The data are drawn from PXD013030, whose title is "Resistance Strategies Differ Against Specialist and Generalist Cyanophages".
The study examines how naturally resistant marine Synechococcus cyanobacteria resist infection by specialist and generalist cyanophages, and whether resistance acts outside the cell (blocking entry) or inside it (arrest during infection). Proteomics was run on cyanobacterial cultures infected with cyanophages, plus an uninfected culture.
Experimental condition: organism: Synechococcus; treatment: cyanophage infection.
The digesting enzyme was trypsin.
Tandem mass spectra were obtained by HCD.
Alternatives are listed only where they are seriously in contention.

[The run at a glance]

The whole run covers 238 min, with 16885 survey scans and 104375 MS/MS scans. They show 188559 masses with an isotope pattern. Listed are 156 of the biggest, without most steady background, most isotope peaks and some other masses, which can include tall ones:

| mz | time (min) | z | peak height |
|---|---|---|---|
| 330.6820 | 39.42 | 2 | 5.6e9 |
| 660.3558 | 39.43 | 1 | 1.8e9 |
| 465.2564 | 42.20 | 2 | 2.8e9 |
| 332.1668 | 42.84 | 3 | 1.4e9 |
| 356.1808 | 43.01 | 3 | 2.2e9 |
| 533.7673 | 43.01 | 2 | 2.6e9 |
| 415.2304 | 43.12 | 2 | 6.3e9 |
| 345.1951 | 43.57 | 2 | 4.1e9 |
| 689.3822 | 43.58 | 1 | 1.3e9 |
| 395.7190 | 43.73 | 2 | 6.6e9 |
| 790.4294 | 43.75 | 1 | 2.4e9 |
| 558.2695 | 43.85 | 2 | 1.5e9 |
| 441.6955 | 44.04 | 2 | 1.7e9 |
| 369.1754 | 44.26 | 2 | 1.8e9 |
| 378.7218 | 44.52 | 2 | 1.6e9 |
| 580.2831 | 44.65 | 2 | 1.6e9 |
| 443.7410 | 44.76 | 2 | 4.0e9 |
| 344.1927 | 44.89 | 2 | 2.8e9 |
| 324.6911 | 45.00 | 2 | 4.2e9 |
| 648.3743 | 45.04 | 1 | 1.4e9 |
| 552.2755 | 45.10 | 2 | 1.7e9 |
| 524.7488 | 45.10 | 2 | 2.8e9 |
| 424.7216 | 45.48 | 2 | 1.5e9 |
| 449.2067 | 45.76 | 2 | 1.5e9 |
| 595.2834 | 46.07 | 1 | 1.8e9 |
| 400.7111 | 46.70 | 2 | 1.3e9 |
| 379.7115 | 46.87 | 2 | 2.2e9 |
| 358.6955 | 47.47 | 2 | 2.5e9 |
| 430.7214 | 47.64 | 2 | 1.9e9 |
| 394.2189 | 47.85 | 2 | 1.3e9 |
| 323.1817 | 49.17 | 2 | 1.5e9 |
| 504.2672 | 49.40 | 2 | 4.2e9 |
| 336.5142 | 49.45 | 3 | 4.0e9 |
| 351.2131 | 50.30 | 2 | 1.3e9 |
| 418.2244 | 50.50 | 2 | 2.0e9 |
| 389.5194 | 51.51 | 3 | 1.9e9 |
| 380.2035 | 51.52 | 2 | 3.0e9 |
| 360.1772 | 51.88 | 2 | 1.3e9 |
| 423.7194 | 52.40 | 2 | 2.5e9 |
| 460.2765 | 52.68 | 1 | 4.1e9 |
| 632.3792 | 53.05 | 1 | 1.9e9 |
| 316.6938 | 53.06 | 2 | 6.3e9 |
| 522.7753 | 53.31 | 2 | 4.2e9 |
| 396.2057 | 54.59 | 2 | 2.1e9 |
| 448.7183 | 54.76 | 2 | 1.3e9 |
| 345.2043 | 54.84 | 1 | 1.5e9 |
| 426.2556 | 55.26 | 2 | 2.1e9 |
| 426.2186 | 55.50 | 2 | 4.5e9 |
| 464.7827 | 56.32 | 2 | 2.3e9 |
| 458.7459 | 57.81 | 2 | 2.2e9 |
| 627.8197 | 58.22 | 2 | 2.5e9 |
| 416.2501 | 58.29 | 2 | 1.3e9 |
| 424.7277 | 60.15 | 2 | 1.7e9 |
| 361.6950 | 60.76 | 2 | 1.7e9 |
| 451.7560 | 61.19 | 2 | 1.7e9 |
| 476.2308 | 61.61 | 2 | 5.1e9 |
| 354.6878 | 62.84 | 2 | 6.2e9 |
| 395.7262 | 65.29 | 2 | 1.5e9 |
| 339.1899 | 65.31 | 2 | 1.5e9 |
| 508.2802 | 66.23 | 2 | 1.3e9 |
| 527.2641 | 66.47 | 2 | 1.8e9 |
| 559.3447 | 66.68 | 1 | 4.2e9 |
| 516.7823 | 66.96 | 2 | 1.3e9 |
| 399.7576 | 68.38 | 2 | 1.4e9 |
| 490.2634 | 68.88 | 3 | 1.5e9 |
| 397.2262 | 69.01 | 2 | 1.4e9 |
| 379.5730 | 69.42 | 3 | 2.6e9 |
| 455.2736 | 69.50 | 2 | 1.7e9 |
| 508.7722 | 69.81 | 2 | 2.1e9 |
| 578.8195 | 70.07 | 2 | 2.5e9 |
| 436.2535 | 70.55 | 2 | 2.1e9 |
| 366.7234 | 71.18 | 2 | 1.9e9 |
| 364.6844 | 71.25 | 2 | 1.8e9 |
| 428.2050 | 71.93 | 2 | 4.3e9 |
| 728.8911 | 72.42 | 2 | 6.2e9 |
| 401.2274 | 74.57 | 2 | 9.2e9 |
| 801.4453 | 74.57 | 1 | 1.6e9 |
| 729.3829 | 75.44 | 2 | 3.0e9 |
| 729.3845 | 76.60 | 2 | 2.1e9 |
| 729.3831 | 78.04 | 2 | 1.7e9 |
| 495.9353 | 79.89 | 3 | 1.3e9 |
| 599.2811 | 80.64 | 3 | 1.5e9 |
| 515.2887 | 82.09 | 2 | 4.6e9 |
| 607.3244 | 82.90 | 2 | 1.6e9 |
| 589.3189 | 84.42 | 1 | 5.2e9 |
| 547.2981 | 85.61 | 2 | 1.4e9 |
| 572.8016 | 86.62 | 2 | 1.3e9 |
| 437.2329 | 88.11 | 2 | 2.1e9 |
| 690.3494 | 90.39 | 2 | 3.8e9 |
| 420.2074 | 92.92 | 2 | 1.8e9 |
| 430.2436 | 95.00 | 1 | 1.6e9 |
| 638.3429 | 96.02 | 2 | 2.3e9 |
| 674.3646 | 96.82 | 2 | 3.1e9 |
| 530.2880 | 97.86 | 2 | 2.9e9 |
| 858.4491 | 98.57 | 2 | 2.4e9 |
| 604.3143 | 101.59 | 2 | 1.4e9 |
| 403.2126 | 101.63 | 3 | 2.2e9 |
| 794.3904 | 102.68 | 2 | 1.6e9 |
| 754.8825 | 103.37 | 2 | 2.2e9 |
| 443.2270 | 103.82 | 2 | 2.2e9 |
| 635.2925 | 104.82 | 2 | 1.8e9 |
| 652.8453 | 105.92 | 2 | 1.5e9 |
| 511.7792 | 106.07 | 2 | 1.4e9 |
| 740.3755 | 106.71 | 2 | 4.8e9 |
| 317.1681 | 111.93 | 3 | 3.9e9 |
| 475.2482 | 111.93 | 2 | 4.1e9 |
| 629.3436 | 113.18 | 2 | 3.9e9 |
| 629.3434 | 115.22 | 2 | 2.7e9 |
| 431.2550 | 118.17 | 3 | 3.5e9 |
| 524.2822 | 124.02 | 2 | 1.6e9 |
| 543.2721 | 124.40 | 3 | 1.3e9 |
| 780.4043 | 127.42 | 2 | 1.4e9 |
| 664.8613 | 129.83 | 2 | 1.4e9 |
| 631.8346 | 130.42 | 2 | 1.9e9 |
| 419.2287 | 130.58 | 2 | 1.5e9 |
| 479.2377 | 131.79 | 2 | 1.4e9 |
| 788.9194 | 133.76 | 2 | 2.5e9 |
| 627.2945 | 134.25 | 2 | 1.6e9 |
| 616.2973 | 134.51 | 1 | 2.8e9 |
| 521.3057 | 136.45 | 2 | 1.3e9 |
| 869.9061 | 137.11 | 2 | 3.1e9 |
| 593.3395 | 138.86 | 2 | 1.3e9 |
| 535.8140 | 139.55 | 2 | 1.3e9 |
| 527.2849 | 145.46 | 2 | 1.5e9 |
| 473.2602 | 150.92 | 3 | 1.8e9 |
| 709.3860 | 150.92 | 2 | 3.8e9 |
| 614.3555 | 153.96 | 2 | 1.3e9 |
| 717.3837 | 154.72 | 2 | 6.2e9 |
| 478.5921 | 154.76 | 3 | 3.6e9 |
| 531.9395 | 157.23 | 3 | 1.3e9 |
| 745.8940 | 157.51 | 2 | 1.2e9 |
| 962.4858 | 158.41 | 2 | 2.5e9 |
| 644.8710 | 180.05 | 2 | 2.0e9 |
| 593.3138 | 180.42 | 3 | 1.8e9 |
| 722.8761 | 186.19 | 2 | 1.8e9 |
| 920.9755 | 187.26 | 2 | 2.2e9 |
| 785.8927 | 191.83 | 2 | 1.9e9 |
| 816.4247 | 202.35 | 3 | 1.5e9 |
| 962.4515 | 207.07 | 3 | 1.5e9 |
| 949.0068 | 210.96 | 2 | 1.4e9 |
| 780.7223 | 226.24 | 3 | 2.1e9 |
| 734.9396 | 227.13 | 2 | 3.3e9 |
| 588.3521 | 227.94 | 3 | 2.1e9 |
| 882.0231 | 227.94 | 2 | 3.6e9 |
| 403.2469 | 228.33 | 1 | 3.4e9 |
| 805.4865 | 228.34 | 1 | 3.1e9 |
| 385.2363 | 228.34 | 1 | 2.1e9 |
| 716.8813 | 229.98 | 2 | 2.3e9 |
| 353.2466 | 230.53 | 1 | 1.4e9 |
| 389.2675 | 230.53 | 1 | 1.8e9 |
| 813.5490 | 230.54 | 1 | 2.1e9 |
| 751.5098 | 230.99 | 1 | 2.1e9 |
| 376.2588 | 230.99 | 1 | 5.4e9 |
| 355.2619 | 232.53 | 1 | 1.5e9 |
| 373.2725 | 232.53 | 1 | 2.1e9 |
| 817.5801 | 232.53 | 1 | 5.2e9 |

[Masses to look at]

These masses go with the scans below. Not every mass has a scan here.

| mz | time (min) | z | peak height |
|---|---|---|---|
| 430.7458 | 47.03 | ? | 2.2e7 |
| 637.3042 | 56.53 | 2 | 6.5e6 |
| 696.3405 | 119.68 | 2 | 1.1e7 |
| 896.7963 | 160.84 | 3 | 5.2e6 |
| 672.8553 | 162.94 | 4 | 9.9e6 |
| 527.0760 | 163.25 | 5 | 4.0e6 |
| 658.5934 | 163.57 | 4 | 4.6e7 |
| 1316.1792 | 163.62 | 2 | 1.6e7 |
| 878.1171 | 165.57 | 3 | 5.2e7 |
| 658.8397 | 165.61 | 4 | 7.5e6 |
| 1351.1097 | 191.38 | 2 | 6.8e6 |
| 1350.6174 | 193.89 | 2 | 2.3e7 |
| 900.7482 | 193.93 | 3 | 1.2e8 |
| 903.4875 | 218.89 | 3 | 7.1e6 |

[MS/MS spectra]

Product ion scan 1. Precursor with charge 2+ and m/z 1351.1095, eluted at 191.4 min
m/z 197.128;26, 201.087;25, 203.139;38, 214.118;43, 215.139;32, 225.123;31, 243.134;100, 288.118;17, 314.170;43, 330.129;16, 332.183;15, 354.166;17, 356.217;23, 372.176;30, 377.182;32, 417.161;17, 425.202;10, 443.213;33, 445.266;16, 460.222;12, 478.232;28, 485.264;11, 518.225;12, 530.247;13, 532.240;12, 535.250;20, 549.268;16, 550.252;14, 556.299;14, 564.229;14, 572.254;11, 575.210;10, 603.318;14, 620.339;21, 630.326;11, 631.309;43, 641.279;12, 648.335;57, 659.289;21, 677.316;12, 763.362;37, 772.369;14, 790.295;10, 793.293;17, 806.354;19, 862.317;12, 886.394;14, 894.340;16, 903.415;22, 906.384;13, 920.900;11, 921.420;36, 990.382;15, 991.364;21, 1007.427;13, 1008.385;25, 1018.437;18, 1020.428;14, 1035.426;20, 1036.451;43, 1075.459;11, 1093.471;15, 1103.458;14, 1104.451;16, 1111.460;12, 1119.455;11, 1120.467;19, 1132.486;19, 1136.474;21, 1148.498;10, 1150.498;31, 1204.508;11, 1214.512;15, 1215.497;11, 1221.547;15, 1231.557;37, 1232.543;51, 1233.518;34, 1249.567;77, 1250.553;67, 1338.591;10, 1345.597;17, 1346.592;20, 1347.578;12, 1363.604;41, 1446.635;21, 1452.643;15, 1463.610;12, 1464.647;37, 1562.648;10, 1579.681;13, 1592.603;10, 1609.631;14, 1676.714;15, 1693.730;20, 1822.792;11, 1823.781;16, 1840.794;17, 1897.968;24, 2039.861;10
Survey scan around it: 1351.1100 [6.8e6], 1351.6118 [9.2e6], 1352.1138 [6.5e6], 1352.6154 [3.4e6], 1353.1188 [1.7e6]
Peptide: VNYTGIDGTDGGVNTN[Deamidated]NFSEAELELA (70%) / VNYTGIDGTDGGVNTNN[Deamidated]FSEAELELA (25%)
The site of the modification is ambiguous.
Annotated peaks (best match): 201.087 [EA internal] | 203.139 [y2] | 214.118 [b2] | 215.139 [EL-CO internal] | 225.123 [EL-H2O internal] | 243.134 [EL internal] | 288.118 [SEA internal] | 314.170 [y3-H2O] | 330.129 [EAE internal] | 332.183 [y3] | 354.166 [ELE-H2O internal] | 356.217 [LEL internal] | 372.176 [ELE internal] | 377.182 [b3] | 417.161 [SEAE internal] | 443.213 [EAEL internal] | 445.266 [y4] | 460.222 [b4-H2O] | 478.232 [b4] | 518.225 [b5-NH3] | 535.250 [b5] | 556.299 [y5-H2O] | 620.339 [a6] | 630.326 [b6-H2O] | 631.309 [b6-NH3] | 648.335 [b6] | 763.362 [b7] | 903.415 [b9-H2O] | 921.420 [b9] | 1018.437 [b10-H2O] | 1036.451 [b10] | 1075.459 [b11-H2O] | 1093.471 [b11] | 1132.486 [b12-H2O] | 1150.498 [b12] | 1231.557 [b13-H2O] | 1232.543 [b13-NH3] | 1249.567 [b13] | 1338.591 [y12] | 1345.597 [b14-H2O] | 1346.592 [b14-NH3] | 1363.604 [b14] | 1446.635 [b15-H2O] | 1452.643 [y13] | 1464.647 [b15] | 1562.648 [b16-NH3] | 1579.681 [b16] | 1676.714 [b17-NH3] | 1693.730 [b17] | 1822.792 [b18-H2O] | 1823.781 [b18-NH3] | 1840.794 [b18] | 2039.861 [b20-NH3]

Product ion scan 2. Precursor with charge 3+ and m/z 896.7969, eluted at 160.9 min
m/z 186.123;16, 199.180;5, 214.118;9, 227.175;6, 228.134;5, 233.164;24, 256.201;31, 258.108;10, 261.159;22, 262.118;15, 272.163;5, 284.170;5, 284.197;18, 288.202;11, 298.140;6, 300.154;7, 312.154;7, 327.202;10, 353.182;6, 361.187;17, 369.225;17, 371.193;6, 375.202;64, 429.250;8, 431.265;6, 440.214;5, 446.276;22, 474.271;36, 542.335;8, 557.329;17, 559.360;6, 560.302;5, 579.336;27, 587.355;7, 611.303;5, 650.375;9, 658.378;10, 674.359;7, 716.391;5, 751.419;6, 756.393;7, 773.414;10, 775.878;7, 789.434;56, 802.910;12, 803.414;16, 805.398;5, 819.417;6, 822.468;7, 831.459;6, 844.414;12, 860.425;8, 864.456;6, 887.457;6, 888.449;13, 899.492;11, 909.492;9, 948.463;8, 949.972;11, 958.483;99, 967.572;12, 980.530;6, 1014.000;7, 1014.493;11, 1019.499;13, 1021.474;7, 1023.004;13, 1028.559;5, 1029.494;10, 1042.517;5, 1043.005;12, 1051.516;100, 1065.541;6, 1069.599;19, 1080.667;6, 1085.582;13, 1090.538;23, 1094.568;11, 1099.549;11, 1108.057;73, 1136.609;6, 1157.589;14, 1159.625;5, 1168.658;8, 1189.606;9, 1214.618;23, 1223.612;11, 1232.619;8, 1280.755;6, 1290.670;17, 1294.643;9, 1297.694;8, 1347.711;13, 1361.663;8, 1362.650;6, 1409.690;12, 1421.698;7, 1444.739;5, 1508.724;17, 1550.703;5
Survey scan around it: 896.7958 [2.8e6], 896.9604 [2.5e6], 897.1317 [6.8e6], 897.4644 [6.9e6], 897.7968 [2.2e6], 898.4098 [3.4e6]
Peptide: IFNVLGEPVDEQGPVNASATAPIH[Carbamidomethyl]R (70%)
Annotated peaks: 186.123 [NV-CO internal] | 214.118 [NV internal] | 233.164 [a2] | 258.108 [EQ internal] | 261.159 [b2] | 262.118 [FN internal] | 300.154 [LGE internal] | 312.154 [PVD internal] | 327.202 [NVL internal] | 361.187 [FNV internal] | 375.202 [b3] | 446.276 [a4] | 474.271 [b4] | 559.360 [a5] | 579.336 [y4] | 587.355 [b5] | 650.375 [y5] | 674.359 [y13++] | 751.419 [y6] | 756.393 [b7-NH3] | 773.414 [b7] | 802.910 [y15++] | 803.414 [y15++ M+1] | 860.425 [y16++] | 909.492 [y8] | 949.972 [y18-NH3++] | 958.483 [y18++] | 980.530 [y9] | 1014.000 [y19-H2O++] | 1014.493 [y19-NH3++] | 1023.004 [y19++] | 1042.517 [y20-H2O++] | 1043.005 [y20-NH3++] | 1051.516 [y20++] | 1094.568 [y10] | 1099.549 [y21-NH3++] | 1108.057 [y21++] | 1157.589 [y22++] | 1214.618 [y23++] | 1347.711 [y13]

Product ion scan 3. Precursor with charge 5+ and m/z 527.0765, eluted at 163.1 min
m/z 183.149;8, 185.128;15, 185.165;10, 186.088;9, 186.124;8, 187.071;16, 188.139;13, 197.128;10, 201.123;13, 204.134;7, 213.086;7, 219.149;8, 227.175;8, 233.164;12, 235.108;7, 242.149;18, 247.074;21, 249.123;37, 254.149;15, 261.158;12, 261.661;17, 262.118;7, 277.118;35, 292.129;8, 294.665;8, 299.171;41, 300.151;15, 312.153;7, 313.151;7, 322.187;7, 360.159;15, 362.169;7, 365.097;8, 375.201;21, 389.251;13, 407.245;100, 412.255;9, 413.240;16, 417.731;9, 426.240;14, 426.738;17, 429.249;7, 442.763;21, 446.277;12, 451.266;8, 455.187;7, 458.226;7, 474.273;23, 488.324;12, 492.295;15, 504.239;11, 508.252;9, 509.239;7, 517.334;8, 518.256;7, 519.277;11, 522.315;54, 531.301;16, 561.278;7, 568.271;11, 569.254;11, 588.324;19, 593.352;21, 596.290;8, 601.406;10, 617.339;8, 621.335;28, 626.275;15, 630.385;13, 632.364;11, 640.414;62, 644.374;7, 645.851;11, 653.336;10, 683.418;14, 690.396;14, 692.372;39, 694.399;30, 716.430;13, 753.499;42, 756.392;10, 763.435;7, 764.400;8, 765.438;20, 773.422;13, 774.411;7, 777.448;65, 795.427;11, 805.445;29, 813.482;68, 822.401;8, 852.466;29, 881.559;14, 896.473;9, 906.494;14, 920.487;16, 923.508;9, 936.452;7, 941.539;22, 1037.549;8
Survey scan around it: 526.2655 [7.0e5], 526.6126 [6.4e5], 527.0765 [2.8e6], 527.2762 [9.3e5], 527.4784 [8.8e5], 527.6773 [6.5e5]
Peptide: IFNVLGEPVDEQGPVNASATAPIHR (99%)
Annotated peaks: 233.164 [a2] | 254.149 [GPV internal] | 261.158 [b2] | 261.661 [y4++] | 312.153 [PVD internal] | 375.201 [b3] | 417.731 [y8-H2O++] | 426.738 [y8++] | 446.277 [a4] | 474.273 [b4] | 519.277 [y10++] | 522.315 [y4] | 569.254 [PVDEQ internal] | 593.352 [y5] | 617.339 [y12++] | 626.275 [PVDEQG internal] | 644.374 [b6] | 645.851 [y13++] | 694.399 [y6] | 756.392 [b7-NH3] | 765.438 [y7] | 773.422 [b7] | 774.411 [y15++] | 852.466 [y8] | 923.508 [y9] | 1037.549 [y10]

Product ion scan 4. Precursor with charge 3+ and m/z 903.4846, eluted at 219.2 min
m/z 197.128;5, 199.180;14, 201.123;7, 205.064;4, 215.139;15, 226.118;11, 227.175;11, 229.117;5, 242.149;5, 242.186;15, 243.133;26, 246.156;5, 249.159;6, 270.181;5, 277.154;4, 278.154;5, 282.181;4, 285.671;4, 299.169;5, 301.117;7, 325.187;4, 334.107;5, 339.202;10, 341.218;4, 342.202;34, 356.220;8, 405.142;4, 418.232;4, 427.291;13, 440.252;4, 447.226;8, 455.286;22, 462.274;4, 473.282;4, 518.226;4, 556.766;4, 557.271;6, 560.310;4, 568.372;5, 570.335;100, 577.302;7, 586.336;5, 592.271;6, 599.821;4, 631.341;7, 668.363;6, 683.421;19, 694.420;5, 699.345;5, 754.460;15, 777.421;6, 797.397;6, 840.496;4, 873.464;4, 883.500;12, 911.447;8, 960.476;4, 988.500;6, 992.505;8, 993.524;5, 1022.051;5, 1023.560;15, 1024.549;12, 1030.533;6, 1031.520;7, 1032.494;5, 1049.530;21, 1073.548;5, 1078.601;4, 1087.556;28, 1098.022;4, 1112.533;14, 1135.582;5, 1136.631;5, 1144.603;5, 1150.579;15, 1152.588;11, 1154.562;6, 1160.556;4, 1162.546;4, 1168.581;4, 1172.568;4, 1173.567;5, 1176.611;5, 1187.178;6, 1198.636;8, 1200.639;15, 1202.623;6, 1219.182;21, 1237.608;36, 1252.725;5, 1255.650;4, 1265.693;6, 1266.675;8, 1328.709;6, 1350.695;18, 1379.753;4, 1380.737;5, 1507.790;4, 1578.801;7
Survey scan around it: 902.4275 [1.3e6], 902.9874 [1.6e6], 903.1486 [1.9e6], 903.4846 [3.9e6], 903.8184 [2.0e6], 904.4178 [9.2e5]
Peptide: EIIPQLTVEENLQLGM[Oxidation]EALPGGLAR picked at isotope +1 (98%)
Annotated peaks: 215.139 [a2] | 242.149 [GLA internal] | 243.133 [b2] | 246.156 [y2] | 277.154 [y6-NH3++] | 282.181 [ALP internal] | 285.671 [y6++] | 299.169 [QLG internal] | 325.187 [LPGG internal] | 334.107 [GM[Oxidation]E internal] | 339.202 [IPQ internal] | 356.220 [b3] | 405.142 [GM[Oxidation]EA internal] | 440.252 [PQLT internal] | 473.282 [y5] | 570.335 [y6] | 668.363 [PQLTVE internal] | 683.421 [y7] | 694.420 [b6] | 754.460 [y8] | 883.500 [y9] | 1023.560 [b9] | 1030.533 [y10] | 1087.556 [y11] | 1135.582 [b10-NH3] | 1176.611 [y22++] | 1200.639 [y12] | 1266.675 [b11] | 1328.709 [y13] | 1379.753 [b12] | 1507.790 [b13]

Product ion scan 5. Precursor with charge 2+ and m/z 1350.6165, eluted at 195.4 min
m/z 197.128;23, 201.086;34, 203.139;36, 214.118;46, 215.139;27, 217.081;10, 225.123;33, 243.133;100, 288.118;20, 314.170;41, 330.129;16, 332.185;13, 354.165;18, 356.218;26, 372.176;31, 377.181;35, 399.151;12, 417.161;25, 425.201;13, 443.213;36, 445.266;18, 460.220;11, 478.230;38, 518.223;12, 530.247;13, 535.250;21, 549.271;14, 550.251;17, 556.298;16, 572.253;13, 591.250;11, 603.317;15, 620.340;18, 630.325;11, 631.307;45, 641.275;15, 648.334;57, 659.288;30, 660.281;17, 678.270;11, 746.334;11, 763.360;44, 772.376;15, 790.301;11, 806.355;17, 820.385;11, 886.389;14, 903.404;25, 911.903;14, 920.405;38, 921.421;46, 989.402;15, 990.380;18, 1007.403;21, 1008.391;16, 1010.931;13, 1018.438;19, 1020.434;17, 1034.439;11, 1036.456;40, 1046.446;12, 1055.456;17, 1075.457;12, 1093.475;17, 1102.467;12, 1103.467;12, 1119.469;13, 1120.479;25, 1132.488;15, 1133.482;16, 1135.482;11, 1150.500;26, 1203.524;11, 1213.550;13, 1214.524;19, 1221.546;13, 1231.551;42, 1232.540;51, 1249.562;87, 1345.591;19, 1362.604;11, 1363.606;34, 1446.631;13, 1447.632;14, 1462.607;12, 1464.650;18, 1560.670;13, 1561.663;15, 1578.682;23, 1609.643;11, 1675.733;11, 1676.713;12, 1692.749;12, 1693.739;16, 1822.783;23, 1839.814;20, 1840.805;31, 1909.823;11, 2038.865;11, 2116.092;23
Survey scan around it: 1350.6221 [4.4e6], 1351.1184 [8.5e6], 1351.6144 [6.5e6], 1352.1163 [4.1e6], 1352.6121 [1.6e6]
Peptide: VNYTGIDGTDGGVNTNNFSEAELELA (98%)
Annotated peaks: 201.086 [EA internal] | 203.139 [y2] | 214.118 [b2] | 215.139 [EL-CO internal] | 217.081 [TD internal] | 225.123 [EL-H2O internal] | 243.133 [EL internal] | 288.118 [SEA internal] | 314.170 [y3-H2O] | 330.129 [EAE internal] | 332.185 [y3] | 354.165 [ELE-H2O internal] | 356.218 [LEL internal] | 372.176 [ELE internal] | 377.181 [b3] | 417.161 [SEAE internal] | 443.213 [EAEL internal] | 445.266 [y4] | 460.220 [b4-H2O] | 478.230 [b4] | 518.223 [b5-NH3] | 535.250 [b5] | 556.298 [y5-H2O] | 620.340 [a6] | 630.325 [b6-H2O] | 631.307 [b6-NH3] | 648.334 [b6] | 746.334 [b7-NH3] | 763.360 [b7] | 820.385 [b8] | 921.421 [b9] | 1018.438 [b10-H2O] | 1036.456 [b10] | 1075.457 [b11-H2O] | 1093.475 [b11] | 1132.488 [b12-H2O] | 1133.482 [b12-NH3] | 1150.500 [b12] | 1231.551 [b13-H2O] | 1232.540 [b13-NH3] | 1249.562 [b13] | 1345.591 [b14-H2O] | 1363.606 [b14] | 1446.631 [b15-H2O] | 1447.632 [b15-NH3] | 1464.650 [b15] | 1560.670 [b16-H2O] | 1561.663 [b16-NH3] | 1578.682 [b16] | 1675.733 [b17-NH3] | 1692.749 [b17] | 1693.739 [b17 M+1] | 1822.783 [b18-NH3] | 1839.814 [b18] | 1840.805 [b18 M+1] | 1909.823 [b19-NH3] | 2038.865 [b20-NH3]

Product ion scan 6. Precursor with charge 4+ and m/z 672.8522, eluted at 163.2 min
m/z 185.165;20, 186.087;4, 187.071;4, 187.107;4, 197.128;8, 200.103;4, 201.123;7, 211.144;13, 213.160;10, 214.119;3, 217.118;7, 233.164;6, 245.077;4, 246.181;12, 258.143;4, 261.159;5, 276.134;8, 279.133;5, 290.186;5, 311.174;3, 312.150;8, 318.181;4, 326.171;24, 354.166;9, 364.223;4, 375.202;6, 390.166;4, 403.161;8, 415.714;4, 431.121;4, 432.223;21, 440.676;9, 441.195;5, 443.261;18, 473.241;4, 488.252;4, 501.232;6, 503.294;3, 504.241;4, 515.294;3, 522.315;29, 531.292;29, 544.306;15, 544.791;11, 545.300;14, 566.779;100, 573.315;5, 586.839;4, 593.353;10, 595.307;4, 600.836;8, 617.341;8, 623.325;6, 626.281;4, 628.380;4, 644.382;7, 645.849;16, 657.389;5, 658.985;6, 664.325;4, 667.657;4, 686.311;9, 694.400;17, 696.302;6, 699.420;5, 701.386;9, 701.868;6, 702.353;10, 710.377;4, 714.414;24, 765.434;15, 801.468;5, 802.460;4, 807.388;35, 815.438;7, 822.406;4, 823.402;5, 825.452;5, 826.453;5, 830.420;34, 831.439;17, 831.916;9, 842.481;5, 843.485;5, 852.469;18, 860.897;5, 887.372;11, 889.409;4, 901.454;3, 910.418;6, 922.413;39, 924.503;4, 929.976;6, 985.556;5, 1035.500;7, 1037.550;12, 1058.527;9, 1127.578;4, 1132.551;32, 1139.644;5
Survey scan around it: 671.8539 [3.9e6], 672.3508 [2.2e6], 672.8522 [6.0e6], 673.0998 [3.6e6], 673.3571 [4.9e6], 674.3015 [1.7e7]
Against scan 3, this peptide measures about 57.03 Da heavier. Shared peaks include that scan's y4, y5, y6, y7, y8, y10, y12++ and y13++.
Peptide: [Carbamidomethyl]-IFNVLGEPVDEQGPVNASATAPIHR (70%)
Annotated peaks: 290.186 [a2] | 311.174 [PVN internal] | 318.181 [b2] | 326.171 [EPV internal] | 432.223 [b3] | 441.195 [EPVD internal] | 503.294 [a4] | 522.315 [y4] | 531.292 [b4] | 593.353 [y5] | 617.341 [y12++] | 626.281 [PVDEQG internal] | 644.382 [b5] | 645.849 [y13++] | 694.400 [y6] | 765.434 [y7] | 823.402 [y16-NH3++] | 831.916 [y16++] | 852.469 [y8] | 929.976 [y18++] | 1037.550 [y10]

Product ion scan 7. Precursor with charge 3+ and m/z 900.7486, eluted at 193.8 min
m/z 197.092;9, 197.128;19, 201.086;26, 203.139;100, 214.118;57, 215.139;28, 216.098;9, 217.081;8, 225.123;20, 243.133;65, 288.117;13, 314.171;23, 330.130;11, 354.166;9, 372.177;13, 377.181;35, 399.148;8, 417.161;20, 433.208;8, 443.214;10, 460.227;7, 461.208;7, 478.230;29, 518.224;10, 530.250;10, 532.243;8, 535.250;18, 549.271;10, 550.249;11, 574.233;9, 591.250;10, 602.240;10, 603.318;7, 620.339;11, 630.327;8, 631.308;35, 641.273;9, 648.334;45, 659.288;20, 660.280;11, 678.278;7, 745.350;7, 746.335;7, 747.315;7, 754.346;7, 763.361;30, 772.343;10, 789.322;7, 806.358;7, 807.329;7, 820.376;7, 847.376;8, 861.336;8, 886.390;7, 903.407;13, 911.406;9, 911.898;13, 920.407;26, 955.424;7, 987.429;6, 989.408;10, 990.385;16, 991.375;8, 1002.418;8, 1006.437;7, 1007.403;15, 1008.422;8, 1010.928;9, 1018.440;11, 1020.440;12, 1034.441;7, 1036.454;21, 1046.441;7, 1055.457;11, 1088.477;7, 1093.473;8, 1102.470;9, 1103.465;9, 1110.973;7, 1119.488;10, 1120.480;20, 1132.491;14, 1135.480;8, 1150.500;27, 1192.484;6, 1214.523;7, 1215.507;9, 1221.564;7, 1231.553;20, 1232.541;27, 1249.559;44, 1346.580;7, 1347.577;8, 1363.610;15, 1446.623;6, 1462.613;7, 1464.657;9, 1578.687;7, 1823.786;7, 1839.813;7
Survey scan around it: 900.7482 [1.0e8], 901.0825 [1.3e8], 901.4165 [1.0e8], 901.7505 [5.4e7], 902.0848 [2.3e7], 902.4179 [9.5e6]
The same neutral mass as scan 5, at another charge, but 2 min earlier. Recurring here: scan 5's b11, b12, b13, b14, b15, b16, b18 and y2.
Peptide: VNYTGIDGTDGGVNTNNFSEAELELA (95%)
Annotated peaks: 197.092 [b2-NH3] | 201.086 [EA internal] | 203.139 [y2] | 214.118 [b2] | 215.139 [EL-CO internal] | 216.098 [NT internal] | 217.081 [TD internal] | 225.123 [EL-H2O internal] | 243.133 [EL internal] | 288.117 [SEA internal] | 314.171 [y3-H2O] | 330.130 [EAE internal] | 354.166 [ELE-H2O internal] | 372.177 [ELE internal] | 377.181 [b3] | 417.161 [SEAE internal] | 443.214 [EAEL internal] | 478.230 [b4] | 518.224 [b5-NH3] | 535.250 [b5] | 620.339 [a6] | 630.327 [b6-H2O] | 631.308 [b6-NH3] | 648.334 [b6] | 745.350 [b7-H2O] | 746.335 [b7-NH3] | 763.361 [b7] | 820.376 [b8] | 1018.440 [b10-H2O] | 1036.454 [b10] | 1093.473 [b11] | 1132.491 [b12-H2O] | 1150.500 [b12] | 1231.553 [b13-H2O] | 1232.541 [b13-NH3] | 1249.559 [b13] | 1346.580 [b14-NH3] | 1347.577 [b14-NH3 M+1] | 1363.610 [b14] | 1464.657 [b15] | 1578.687 [b16] | 1839.813 [b18]

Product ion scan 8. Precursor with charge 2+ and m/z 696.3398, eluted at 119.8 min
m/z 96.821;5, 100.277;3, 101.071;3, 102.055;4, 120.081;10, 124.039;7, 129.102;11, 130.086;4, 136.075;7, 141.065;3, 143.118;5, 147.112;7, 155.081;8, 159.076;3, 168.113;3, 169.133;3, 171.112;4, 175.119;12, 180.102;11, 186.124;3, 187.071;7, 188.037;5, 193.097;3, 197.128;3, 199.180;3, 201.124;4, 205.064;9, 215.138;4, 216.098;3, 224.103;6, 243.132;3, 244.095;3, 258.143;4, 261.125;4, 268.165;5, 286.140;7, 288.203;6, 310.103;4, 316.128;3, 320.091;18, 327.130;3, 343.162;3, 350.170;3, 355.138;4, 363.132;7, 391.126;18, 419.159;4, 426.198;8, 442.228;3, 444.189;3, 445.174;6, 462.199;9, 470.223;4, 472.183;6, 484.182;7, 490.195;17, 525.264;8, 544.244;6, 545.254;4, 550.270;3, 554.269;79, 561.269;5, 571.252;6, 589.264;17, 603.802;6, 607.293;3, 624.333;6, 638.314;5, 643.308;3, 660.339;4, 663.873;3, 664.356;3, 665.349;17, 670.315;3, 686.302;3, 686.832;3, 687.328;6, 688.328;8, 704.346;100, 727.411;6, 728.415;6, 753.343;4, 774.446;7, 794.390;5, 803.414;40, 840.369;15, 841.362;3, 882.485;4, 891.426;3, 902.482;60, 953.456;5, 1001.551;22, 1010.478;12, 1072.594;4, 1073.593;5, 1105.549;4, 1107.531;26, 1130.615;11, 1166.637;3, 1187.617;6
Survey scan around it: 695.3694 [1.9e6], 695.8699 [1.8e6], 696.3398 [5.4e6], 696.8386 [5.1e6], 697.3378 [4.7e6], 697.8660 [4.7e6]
Peptide: GM[Oxidation]DAVVVPGGFGNR (99%)
Annotated peaks: 120.081 [imm. F] | 141.065 [b2-CH4SO] | 143.118 [AV-CO internal] | 155.081 [PG internal] | 159.076 [DA-CO internal] | 169.133 [VP-CO internal] | 171.112 [AV internal] | 175.119 [y1] | 187.071 [DA internal] | 197.128 [VP internal] | 205.064 [b2] | 286.140 [DAV internal] | 320.091 [b3] | 327.130 [b4-CH4SO] | 363.132 [a4] | 391.126 [b4] | 426.198 [b5-CH4SO] | 462.199 [a5] | 472.183 [b5-H2O] | 490.195 [b5] | 525.264 [b6-CH4SO] | 550.270 [y5] | 561.269 [a6] | 571.252 [b6-H2O] | 589.264 [b6] | 607.293 [y6] | 624.333 [b7-CH4SO] | 660.339 [a7] | 670.315 [b7-H2O] | 687.328 [precursor-H2O++] | 688.328 [b7] | 704.346 [y7] | 803.414 [y8] | 902.482 [y9] | 1001.551 [y10] | 1072.594 [y11] | 1187.617 [y12]

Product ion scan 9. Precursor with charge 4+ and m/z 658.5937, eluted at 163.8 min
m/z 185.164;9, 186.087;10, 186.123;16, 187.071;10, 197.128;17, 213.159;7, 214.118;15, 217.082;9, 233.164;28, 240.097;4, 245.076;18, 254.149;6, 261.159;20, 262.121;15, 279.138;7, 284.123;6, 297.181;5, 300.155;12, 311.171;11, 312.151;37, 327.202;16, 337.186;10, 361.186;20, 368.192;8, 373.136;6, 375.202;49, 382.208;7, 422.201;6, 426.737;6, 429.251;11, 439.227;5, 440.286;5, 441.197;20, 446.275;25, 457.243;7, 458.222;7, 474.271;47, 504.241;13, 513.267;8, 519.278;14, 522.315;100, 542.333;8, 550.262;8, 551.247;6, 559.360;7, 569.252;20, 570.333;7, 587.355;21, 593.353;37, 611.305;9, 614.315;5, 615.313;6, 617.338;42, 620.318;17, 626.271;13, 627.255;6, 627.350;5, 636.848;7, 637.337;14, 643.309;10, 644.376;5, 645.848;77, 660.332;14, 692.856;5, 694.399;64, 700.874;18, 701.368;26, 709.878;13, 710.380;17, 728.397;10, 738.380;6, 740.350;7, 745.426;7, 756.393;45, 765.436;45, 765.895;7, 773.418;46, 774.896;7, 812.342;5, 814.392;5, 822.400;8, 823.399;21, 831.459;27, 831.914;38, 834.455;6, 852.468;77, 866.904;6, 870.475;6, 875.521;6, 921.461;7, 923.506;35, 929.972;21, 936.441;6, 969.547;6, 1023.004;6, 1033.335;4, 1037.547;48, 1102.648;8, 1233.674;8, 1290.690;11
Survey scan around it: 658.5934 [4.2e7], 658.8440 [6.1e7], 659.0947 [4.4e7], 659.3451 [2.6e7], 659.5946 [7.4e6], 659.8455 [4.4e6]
Same neutral mass as scan 3, at another charge. Recurring here: scan 3's y7, y8, y8++, y9, y10, y10++, y12++ and y13++.
Peptide: IFNVLGEPVDEQGPVNASATAPIHR (99%)
Annotated peaks: 185.164 [VL-CO internal] | 186.087 [QG internal] | 186.123 [NV-CO internal] | 187.071 [GE internal] | 197.128 [PV internal] | 213.159 [VL internal] | 214.118 [NV internal] | 217.082 [DE-CO internal] | 233.164 [a2] | 245.076 [DE internal] | 254.149 [GPV internal] | 261.159 [b2] | 262.121 [FN internal] | 284.123 [GEP internal] | 297.181 [y5++] | 300.155 [LGE internal] | 311.171 [PVN internal] | 327.202 [NVL internal] | 361.186 [FNV internal] | 368.192 [GPVN internal] | 373.136 [DEQ internal] | 375.202 [b3] | 382.208 [QGPV internal] | 426.737 [y8++] | 441.197 [EPVD internal] | 446.275 [a4] | 457.243 [b4-NH3] | 474.271 [b4] | 519.278 [y10++] | 522.315 [y4] | 559.360 [a5] | 569.252 [PVDEQ internal] | 570.333 [b5-NH3] | 587.355 [b5] | 593.353 [y5] | 617.338 [y12++] | 620.318 [y18+++] | 627.350 [b6-NH3] | 636.848 [y13-H2O++] | 637.337 [y13-NH3++] | 644.376 [b6] | 645.848 [y13++] | 694.399 [y6] | 700.874 [y14-H2O++] | 701.368 [y14-NH3++] | 709.878 [y14++] | 710.380 [y14++ M+1] | 745.426 [a7] | 756.393 [b7-NH3] | 765.436 [y7] | 773.418 [b7] | 823.399 [y16-NH3++] | 831.914 [y16++] | 834.455 [y8-H2O] | 852.468 [y8] | 870.475 [b8] | 921.461 [y18-NH3++] | 923.506 [y9] | 929.972 [y18++] | 969.547 [b9] | 1023.004 [y20++] | 1037.547 [y10] | 1233.674 [y12] | 1290.690 [y13]

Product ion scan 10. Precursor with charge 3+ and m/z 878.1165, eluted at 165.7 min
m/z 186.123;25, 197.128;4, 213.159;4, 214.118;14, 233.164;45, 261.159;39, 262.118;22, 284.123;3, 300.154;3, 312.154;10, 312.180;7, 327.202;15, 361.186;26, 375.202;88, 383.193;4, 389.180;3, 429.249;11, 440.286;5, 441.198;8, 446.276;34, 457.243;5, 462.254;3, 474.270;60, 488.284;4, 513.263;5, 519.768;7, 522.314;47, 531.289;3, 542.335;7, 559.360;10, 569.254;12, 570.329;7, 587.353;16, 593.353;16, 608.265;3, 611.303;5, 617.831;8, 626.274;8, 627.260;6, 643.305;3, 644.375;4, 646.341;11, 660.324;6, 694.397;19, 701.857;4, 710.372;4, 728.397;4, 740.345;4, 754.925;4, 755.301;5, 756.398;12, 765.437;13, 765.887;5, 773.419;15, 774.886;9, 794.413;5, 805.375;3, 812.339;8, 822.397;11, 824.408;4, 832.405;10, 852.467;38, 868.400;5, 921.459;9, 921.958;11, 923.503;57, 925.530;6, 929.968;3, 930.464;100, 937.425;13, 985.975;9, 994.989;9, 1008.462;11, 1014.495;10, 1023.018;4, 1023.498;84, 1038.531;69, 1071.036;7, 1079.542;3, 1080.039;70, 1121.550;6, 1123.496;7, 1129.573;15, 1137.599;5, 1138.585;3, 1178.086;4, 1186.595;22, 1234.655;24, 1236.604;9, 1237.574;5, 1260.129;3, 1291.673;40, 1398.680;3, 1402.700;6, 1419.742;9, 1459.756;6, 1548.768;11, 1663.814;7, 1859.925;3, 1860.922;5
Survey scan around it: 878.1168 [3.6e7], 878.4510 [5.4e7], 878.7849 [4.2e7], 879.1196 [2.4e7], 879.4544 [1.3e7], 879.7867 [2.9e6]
Against scan 3, the neutral mass is about 0.98 Da heavier. The peaks in common include scan 3's b6, b7, y4, y5, y6, y7, y8 and y9. Shifted by that mass, divided by the ion's charge: that scan's y10 to 1038.531, y10++ to 519.768, y12++ to 617.831, y13++ to 646.341, y15++ to 774.886.
Peptide: IFNVLGEPVDEQGPVN[Deamidated]ASATAPIHR (99%)
Annotated peaks: 186.123 [NV-CO internal] | 197.128 [PV internal] | 213.159 [VL internal] | 214.118 [NV internal] | 233.164 [a2] | 261.159 [b2] | 262.118 [FN internal] | 284.123 [GEP internal] | 300.154 [LGE internal] | 312.154 [PVD internal] | 312.180 [y2] | 327.202 [NVL internal] | 361.186 [FNV internal] | 375.202 [b3] | 383.193 [GEPV internal] | 441.198 [EPVD internal] | 446.276 [a4] | 457.243 [b4-NH3] | 462.254 [y9++] | 474.270 [b4] | 519.768 [y10++] | 522.314 [y4] | 559.360 [a5] | 569.254 [PVDEQ internal] | 570.329 [b5-NH3] | 587.353 [b5] | 593.353 [y5] | 617.831 [y12++] | 626.274 [PVDEQG internal] | 644.375 [b6] | 646.341 [y13++] | 694.397 [y6] | 701.857 [y14-NH3++] | 710.372 [y14++] | 756.398 [b7-NH3] | 765.437 [y7] | 765.887 [y15-H2O++] | 773.419 [b7] | 774.886 [y15++] | 832.405 [y16++] | 852.467 [y8] | 921.459 [y18-H2O++] | 921.958 [y18-NH3++] | 923.503 [y9] | 930.464 [y18++] | 985.975 [y19-H2O++] | 994.989 [y19++] | 1014.495 [y20-H2O++] | 1023.498 [y20++] | 1038.531 [y10] | 1071.036 [y21-H2O++] | 1080.039 [y21++] | 1129.573 [y22++] | 1137.599 [y11] | 1178.086 [y23-NH3++] | 1186.595 [y23++] | 1234.655 [y12] | 1260.129 [y24++] | 1291.673 [y13] | 1398.680 [b13] | 1402.700 [y14-NH3] | 1419.742 [y14] | 1548.768 [y15] | 1663.814 [y16] | 1859.925 [y18] | 1860.922 [y18 M+1]

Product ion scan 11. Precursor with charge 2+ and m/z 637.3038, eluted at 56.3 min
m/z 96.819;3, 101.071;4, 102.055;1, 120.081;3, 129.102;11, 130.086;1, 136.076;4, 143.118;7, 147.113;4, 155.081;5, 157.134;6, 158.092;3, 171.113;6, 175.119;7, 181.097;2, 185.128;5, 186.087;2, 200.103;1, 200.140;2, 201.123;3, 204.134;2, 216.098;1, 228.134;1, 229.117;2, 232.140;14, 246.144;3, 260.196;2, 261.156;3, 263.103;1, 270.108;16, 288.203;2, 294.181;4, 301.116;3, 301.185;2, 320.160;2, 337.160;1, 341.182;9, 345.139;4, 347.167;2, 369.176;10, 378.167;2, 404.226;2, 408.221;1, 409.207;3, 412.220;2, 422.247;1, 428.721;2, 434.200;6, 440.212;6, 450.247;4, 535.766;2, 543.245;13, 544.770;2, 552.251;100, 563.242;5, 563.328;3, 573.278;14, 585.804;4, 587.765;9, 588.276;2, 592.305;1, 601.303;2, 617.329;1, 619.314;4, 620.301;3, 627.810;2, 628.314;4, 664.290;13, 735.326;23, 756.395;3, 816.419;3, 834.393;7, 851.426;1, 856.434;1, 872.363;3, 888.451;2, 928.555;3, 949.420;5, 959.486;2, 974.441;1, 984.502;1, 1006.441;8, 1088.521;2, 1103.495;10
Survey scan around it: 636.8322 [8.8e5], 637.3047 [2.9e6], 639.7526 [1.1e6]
Peptide: VAPGDVATESDGR (99%)
Annotated peaks: 102.055 [imm. E] | 143.118 [a2] | 155.081 [PG internal] | 158.092 [y1-NH3] | 171.113 [b2] | 175.119 [y1] | 232.140 [y2] | 270.108 [PGD internal] | 347.167 [y3] | 369.176 [PGDV internal] | 412.220 [a5] | 434.200 [y4] | 440.212 [b5] | 543.245 [y11-H2O++] | 552.251 [y11++] | 563.242 [y5] | 587.765 [y12++] | 592.305 [b7-H2O] | 664.290 [y6] | 735.326 [y7] | 834.393 [y8] | 949.420 [y9] | 1006.441 [y10] | 1103.495 [y11]

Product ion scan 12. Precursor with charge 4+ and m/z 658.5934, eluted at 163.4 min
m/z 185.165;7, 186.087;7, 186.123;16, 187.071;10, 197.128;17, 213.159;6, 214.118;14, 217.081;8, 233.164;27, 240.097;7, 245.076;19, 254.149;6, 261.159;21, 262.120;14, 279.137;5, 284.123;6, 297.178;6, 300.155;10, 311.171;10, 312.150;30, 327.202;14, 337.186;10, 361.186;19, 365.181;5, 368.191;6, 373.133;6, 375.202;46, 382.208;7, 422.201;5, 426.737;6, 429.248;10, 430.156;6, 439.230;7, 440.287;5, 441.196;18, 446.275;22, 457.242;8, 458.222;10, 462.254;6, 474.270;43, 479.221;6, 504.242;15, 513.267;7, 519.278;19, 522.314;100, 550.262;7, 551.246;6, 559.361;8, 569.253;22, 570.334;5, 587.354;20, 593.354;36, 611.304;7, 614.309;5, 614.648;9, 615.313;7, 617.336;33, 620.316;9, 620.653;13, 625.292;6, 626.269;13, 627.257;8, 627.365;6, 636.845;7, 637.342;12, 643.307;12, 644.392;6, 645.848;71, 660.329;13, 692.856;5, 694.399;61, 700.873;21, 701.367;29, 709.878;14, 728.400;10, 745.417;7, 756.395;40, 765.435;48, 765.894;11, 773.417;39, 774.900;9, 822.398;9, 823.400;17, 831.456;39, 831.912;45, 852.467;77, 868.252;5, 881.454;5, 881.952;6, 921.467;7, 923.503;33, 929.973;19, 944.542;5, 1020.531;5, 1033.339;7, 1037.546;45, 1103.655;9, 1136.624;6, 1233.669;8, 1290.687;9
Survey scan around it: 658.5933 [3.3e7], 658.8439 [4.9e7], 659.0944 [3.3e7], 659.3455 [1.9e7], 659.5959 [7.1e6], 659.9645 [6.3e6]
Same precursor as scan 9 and at about the same time. Recurring here: scan 9's y12, y12++, y13, y13++, y14++, y16++, y18++ and y18+++.
Peptide: IFNVLGEPVDEQGPVNASATAPIHR (99%)
Annotated peaks: 185.165 [VL-CO internal] | 186.087 [QG internal] | 186.123 [NV-CO internal] | 187.071 [GE internal] | 197.128 [PV internal] | 213.159 [VL internal] | 214.118 [NV internal] | 217.081 [DE-CO internal] | 233.164 [a2] | 245.076 [DE internal] | 254.149 [GPV internal] | 261.159 [b2] | 262.120 [FN internal] | 284.123 [GEP internal] | 297.178 [y5++] | 300.155 [LGE internal] | 311.171 [PVN internal] | 327.202 [NVL internal] | 361.186 [FNV internal] | 368.191 [GPVN internal] | 373.133 [DEQ internal] | 375.202 [b3] | 382.208 [QGPV internal] | 426.737 [y8++] | 430.156 [DEQG internal] | 441.196 [EPVD internal] | 446.275 [a4] | 457.242 [b4-NH3] | 462.254 [y9++] | 474.270 [b4] | 519.278 [y10++] | 522.314 [y4] | 559.361 [a5] | 569.253 [PVDEQ internal] | 587.354 [b5] | 593.354 [y5] | 617.336 [y12++] | 620.316 [y18+++] | 620.653 [y18+++ M+1] | 636.845 [y13-H2O++] | 645.848 [y13++] | 694.399 [y6] | 700.873 [y14-H2O++] | 701.367 [y14-NH3++] | 709.878 [y14++] | 756.395 [b7-NH3] | 765.435 [y7] | 773.417 [b7] | 823.400 [y16-NH3++] | 831.912 [y16++] | 852.467 [y8] | 881.454 [y17++] | 881.952 [y17++ M+1] | 921.467 [y18-NH3++] | 923.503 [y9] | 929.973 [y18++] | 1037.546 [y10] | 1136.624 [y11] | 1233.669 [y12] | 1290.687 [y13]

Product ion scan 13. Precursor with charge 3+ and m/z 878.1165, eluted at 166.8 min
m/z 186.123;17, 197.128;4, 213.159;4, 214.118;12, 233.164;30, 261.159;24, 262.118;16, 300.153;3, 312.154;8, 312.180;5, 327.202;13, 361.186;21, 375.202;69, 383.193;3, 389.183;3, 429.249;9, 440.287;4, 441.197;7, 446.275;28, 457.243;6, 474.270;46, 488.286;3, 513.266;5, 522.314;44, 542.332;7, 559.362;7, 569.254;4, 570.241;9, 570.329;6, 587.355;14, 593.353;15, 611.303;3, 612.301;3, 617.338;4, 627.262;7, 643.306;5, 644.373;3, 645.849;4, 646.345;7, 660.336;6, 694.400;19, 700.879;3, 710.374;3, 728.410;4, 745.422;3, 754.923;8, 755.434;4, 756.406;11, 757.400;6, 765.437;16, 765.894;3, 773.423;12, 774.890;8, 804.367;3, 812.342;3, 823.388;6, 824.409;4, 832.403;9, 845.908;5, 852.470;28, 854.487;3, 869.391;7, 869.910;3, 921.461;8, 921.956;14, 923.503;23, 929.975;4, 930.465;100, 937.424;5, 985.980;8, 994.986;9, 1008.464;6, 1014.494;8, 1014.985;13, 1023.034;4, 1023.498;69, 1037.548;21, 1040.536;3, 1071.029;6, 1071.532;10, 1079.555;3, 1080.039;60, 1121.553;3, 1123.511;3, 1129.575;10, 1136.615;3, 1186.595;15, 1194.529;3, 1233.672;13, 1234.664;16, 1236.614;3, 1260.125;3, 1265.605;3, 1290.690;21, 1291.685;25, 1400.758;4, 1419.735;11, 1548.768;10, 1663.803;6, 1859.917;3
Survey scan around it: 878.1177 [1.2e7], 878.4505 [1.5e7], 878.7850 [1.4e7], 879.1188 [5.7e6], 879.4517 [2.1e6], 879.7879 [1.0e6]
The same precursor as scan 10. A modification may sit on another residue here, which would move the fragments between the two sites. The peaks in common include scan 10's y18, y18++, y19++, y20++, y21++, y22++, y23++ and y24++.
Peptide: IFNVLGEPVDEQ[Deamidated]GPVNASATAPIHR (98%)
Annotated peaks: 186.123 [NV-CO internal] | 197.128 [PV internal] | 213.159 [VL internal] | 214.118 [NV internal] | 233.164 [a2] | 261.159 [b2] | 262.118 [FN internal] | 300.153 [LGE internal] | 312.154 [PVD internal] | 312.180 [y2] | 327.202 [NVL internal] | 361.186 [FNV internal] | 375.202 [b3] | 383.193 [GEPV internal] | 441.197 [EPVD internal] | 446.275 [a4] | 457.243 [b4-NH3] | 474.270 [b4] | 522.314 [y4] | 559.362 [a5] | 570.241 [PVDEQ[Deamidated] internal] | 570.329 [b5-NH3] | 587.355 [b5] | 593.353 [y5] | 617.338 [y12++] | 627.262 [PVDEQ[Deamidated]G internal] | 644.373 [b6] | 645.849 [y13++] | 694.400 [y6] | 710.374 [y14++] | 745.422 [a7] | 765.437 [y7] | 773.423 [b7] | 774.890 [y15++] | 832.403 [y16++] | 852.470 [y8] | 921.461 [y18-H2O++] | 921.956 [y18-NH3++] | 923.503 [y9] | 930.465 [y18++] | 985.980 [y19-H2O++] | 994.986 [y19++] | 1014.494 [y20-H2O++] | 1014.985 [y20-NH3++] | 1023.498 [y20++] | 1037.548 [y10] | 1071.029 [y21-H2O++] | 1071.532 [y21-NH3++] | 1080.039 [y21++] | 1129.575 [y22++] | 1136.615 [y11] | 1186.595 [y23++] | 1233.672 [y12] | 1260.125 [y24++] | 1290.690 [y13] | 1291.685 [y13 M+1] | 1419.735 [y14] | 1548.768 [y15] | 1663.803 [y16] | 1859.917 [y18]

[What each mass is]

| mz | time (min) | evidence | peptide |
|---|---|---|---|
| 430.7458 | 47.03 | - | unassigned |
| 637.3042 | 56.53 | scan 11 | VAPGDVATESDGR |
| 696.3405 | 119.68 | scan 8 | GM[Oxidation]DAVVVPGGFGNR |
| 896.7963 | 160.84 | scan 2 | IFNVLGEPVDEQGPVNASATAPIH[Carbamidomethyl]R (uncertain) |
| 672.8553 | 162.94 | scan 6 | [Carbamidomethyl]-IFNVLGEPVDEQGPVNASATAPIHR (uncertain) |
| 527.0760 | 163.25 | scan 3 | IFNVLGEPVDEQGPVNASATAPIHR |
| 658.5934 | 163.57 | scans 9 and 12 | IFNVLGEPVDEQGPVNASATAPIHR |
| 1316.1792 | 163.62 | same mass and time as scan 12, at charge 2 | IFNVLGEPVDEQGPVNASATAPIHR |
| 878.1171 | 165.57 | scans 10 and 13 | IFNVLGEPVDEQGPVN[Deamidated]ASATAPIHR |
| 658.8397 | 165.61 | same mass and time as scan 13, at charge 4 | IFNVLGEPVDEQ[Deamidated]GPVNASATAPIHR |
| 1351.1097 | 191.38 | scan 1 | VNYTGIDGTDGGVNTN[Deamidated]NFSEAELELA (site uncertain) |
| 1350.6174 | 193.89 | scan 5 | VNYTGIDGTDGGVNTNNFSEAELELA |
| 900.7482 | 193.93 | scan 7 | VNYTGIDGTDGGVNTNNFSEAELELA |
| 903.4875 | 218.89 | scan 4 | EIIPQLTVEENLQLGM[Oxidation]EALPGGLAR picked at isotope +1 |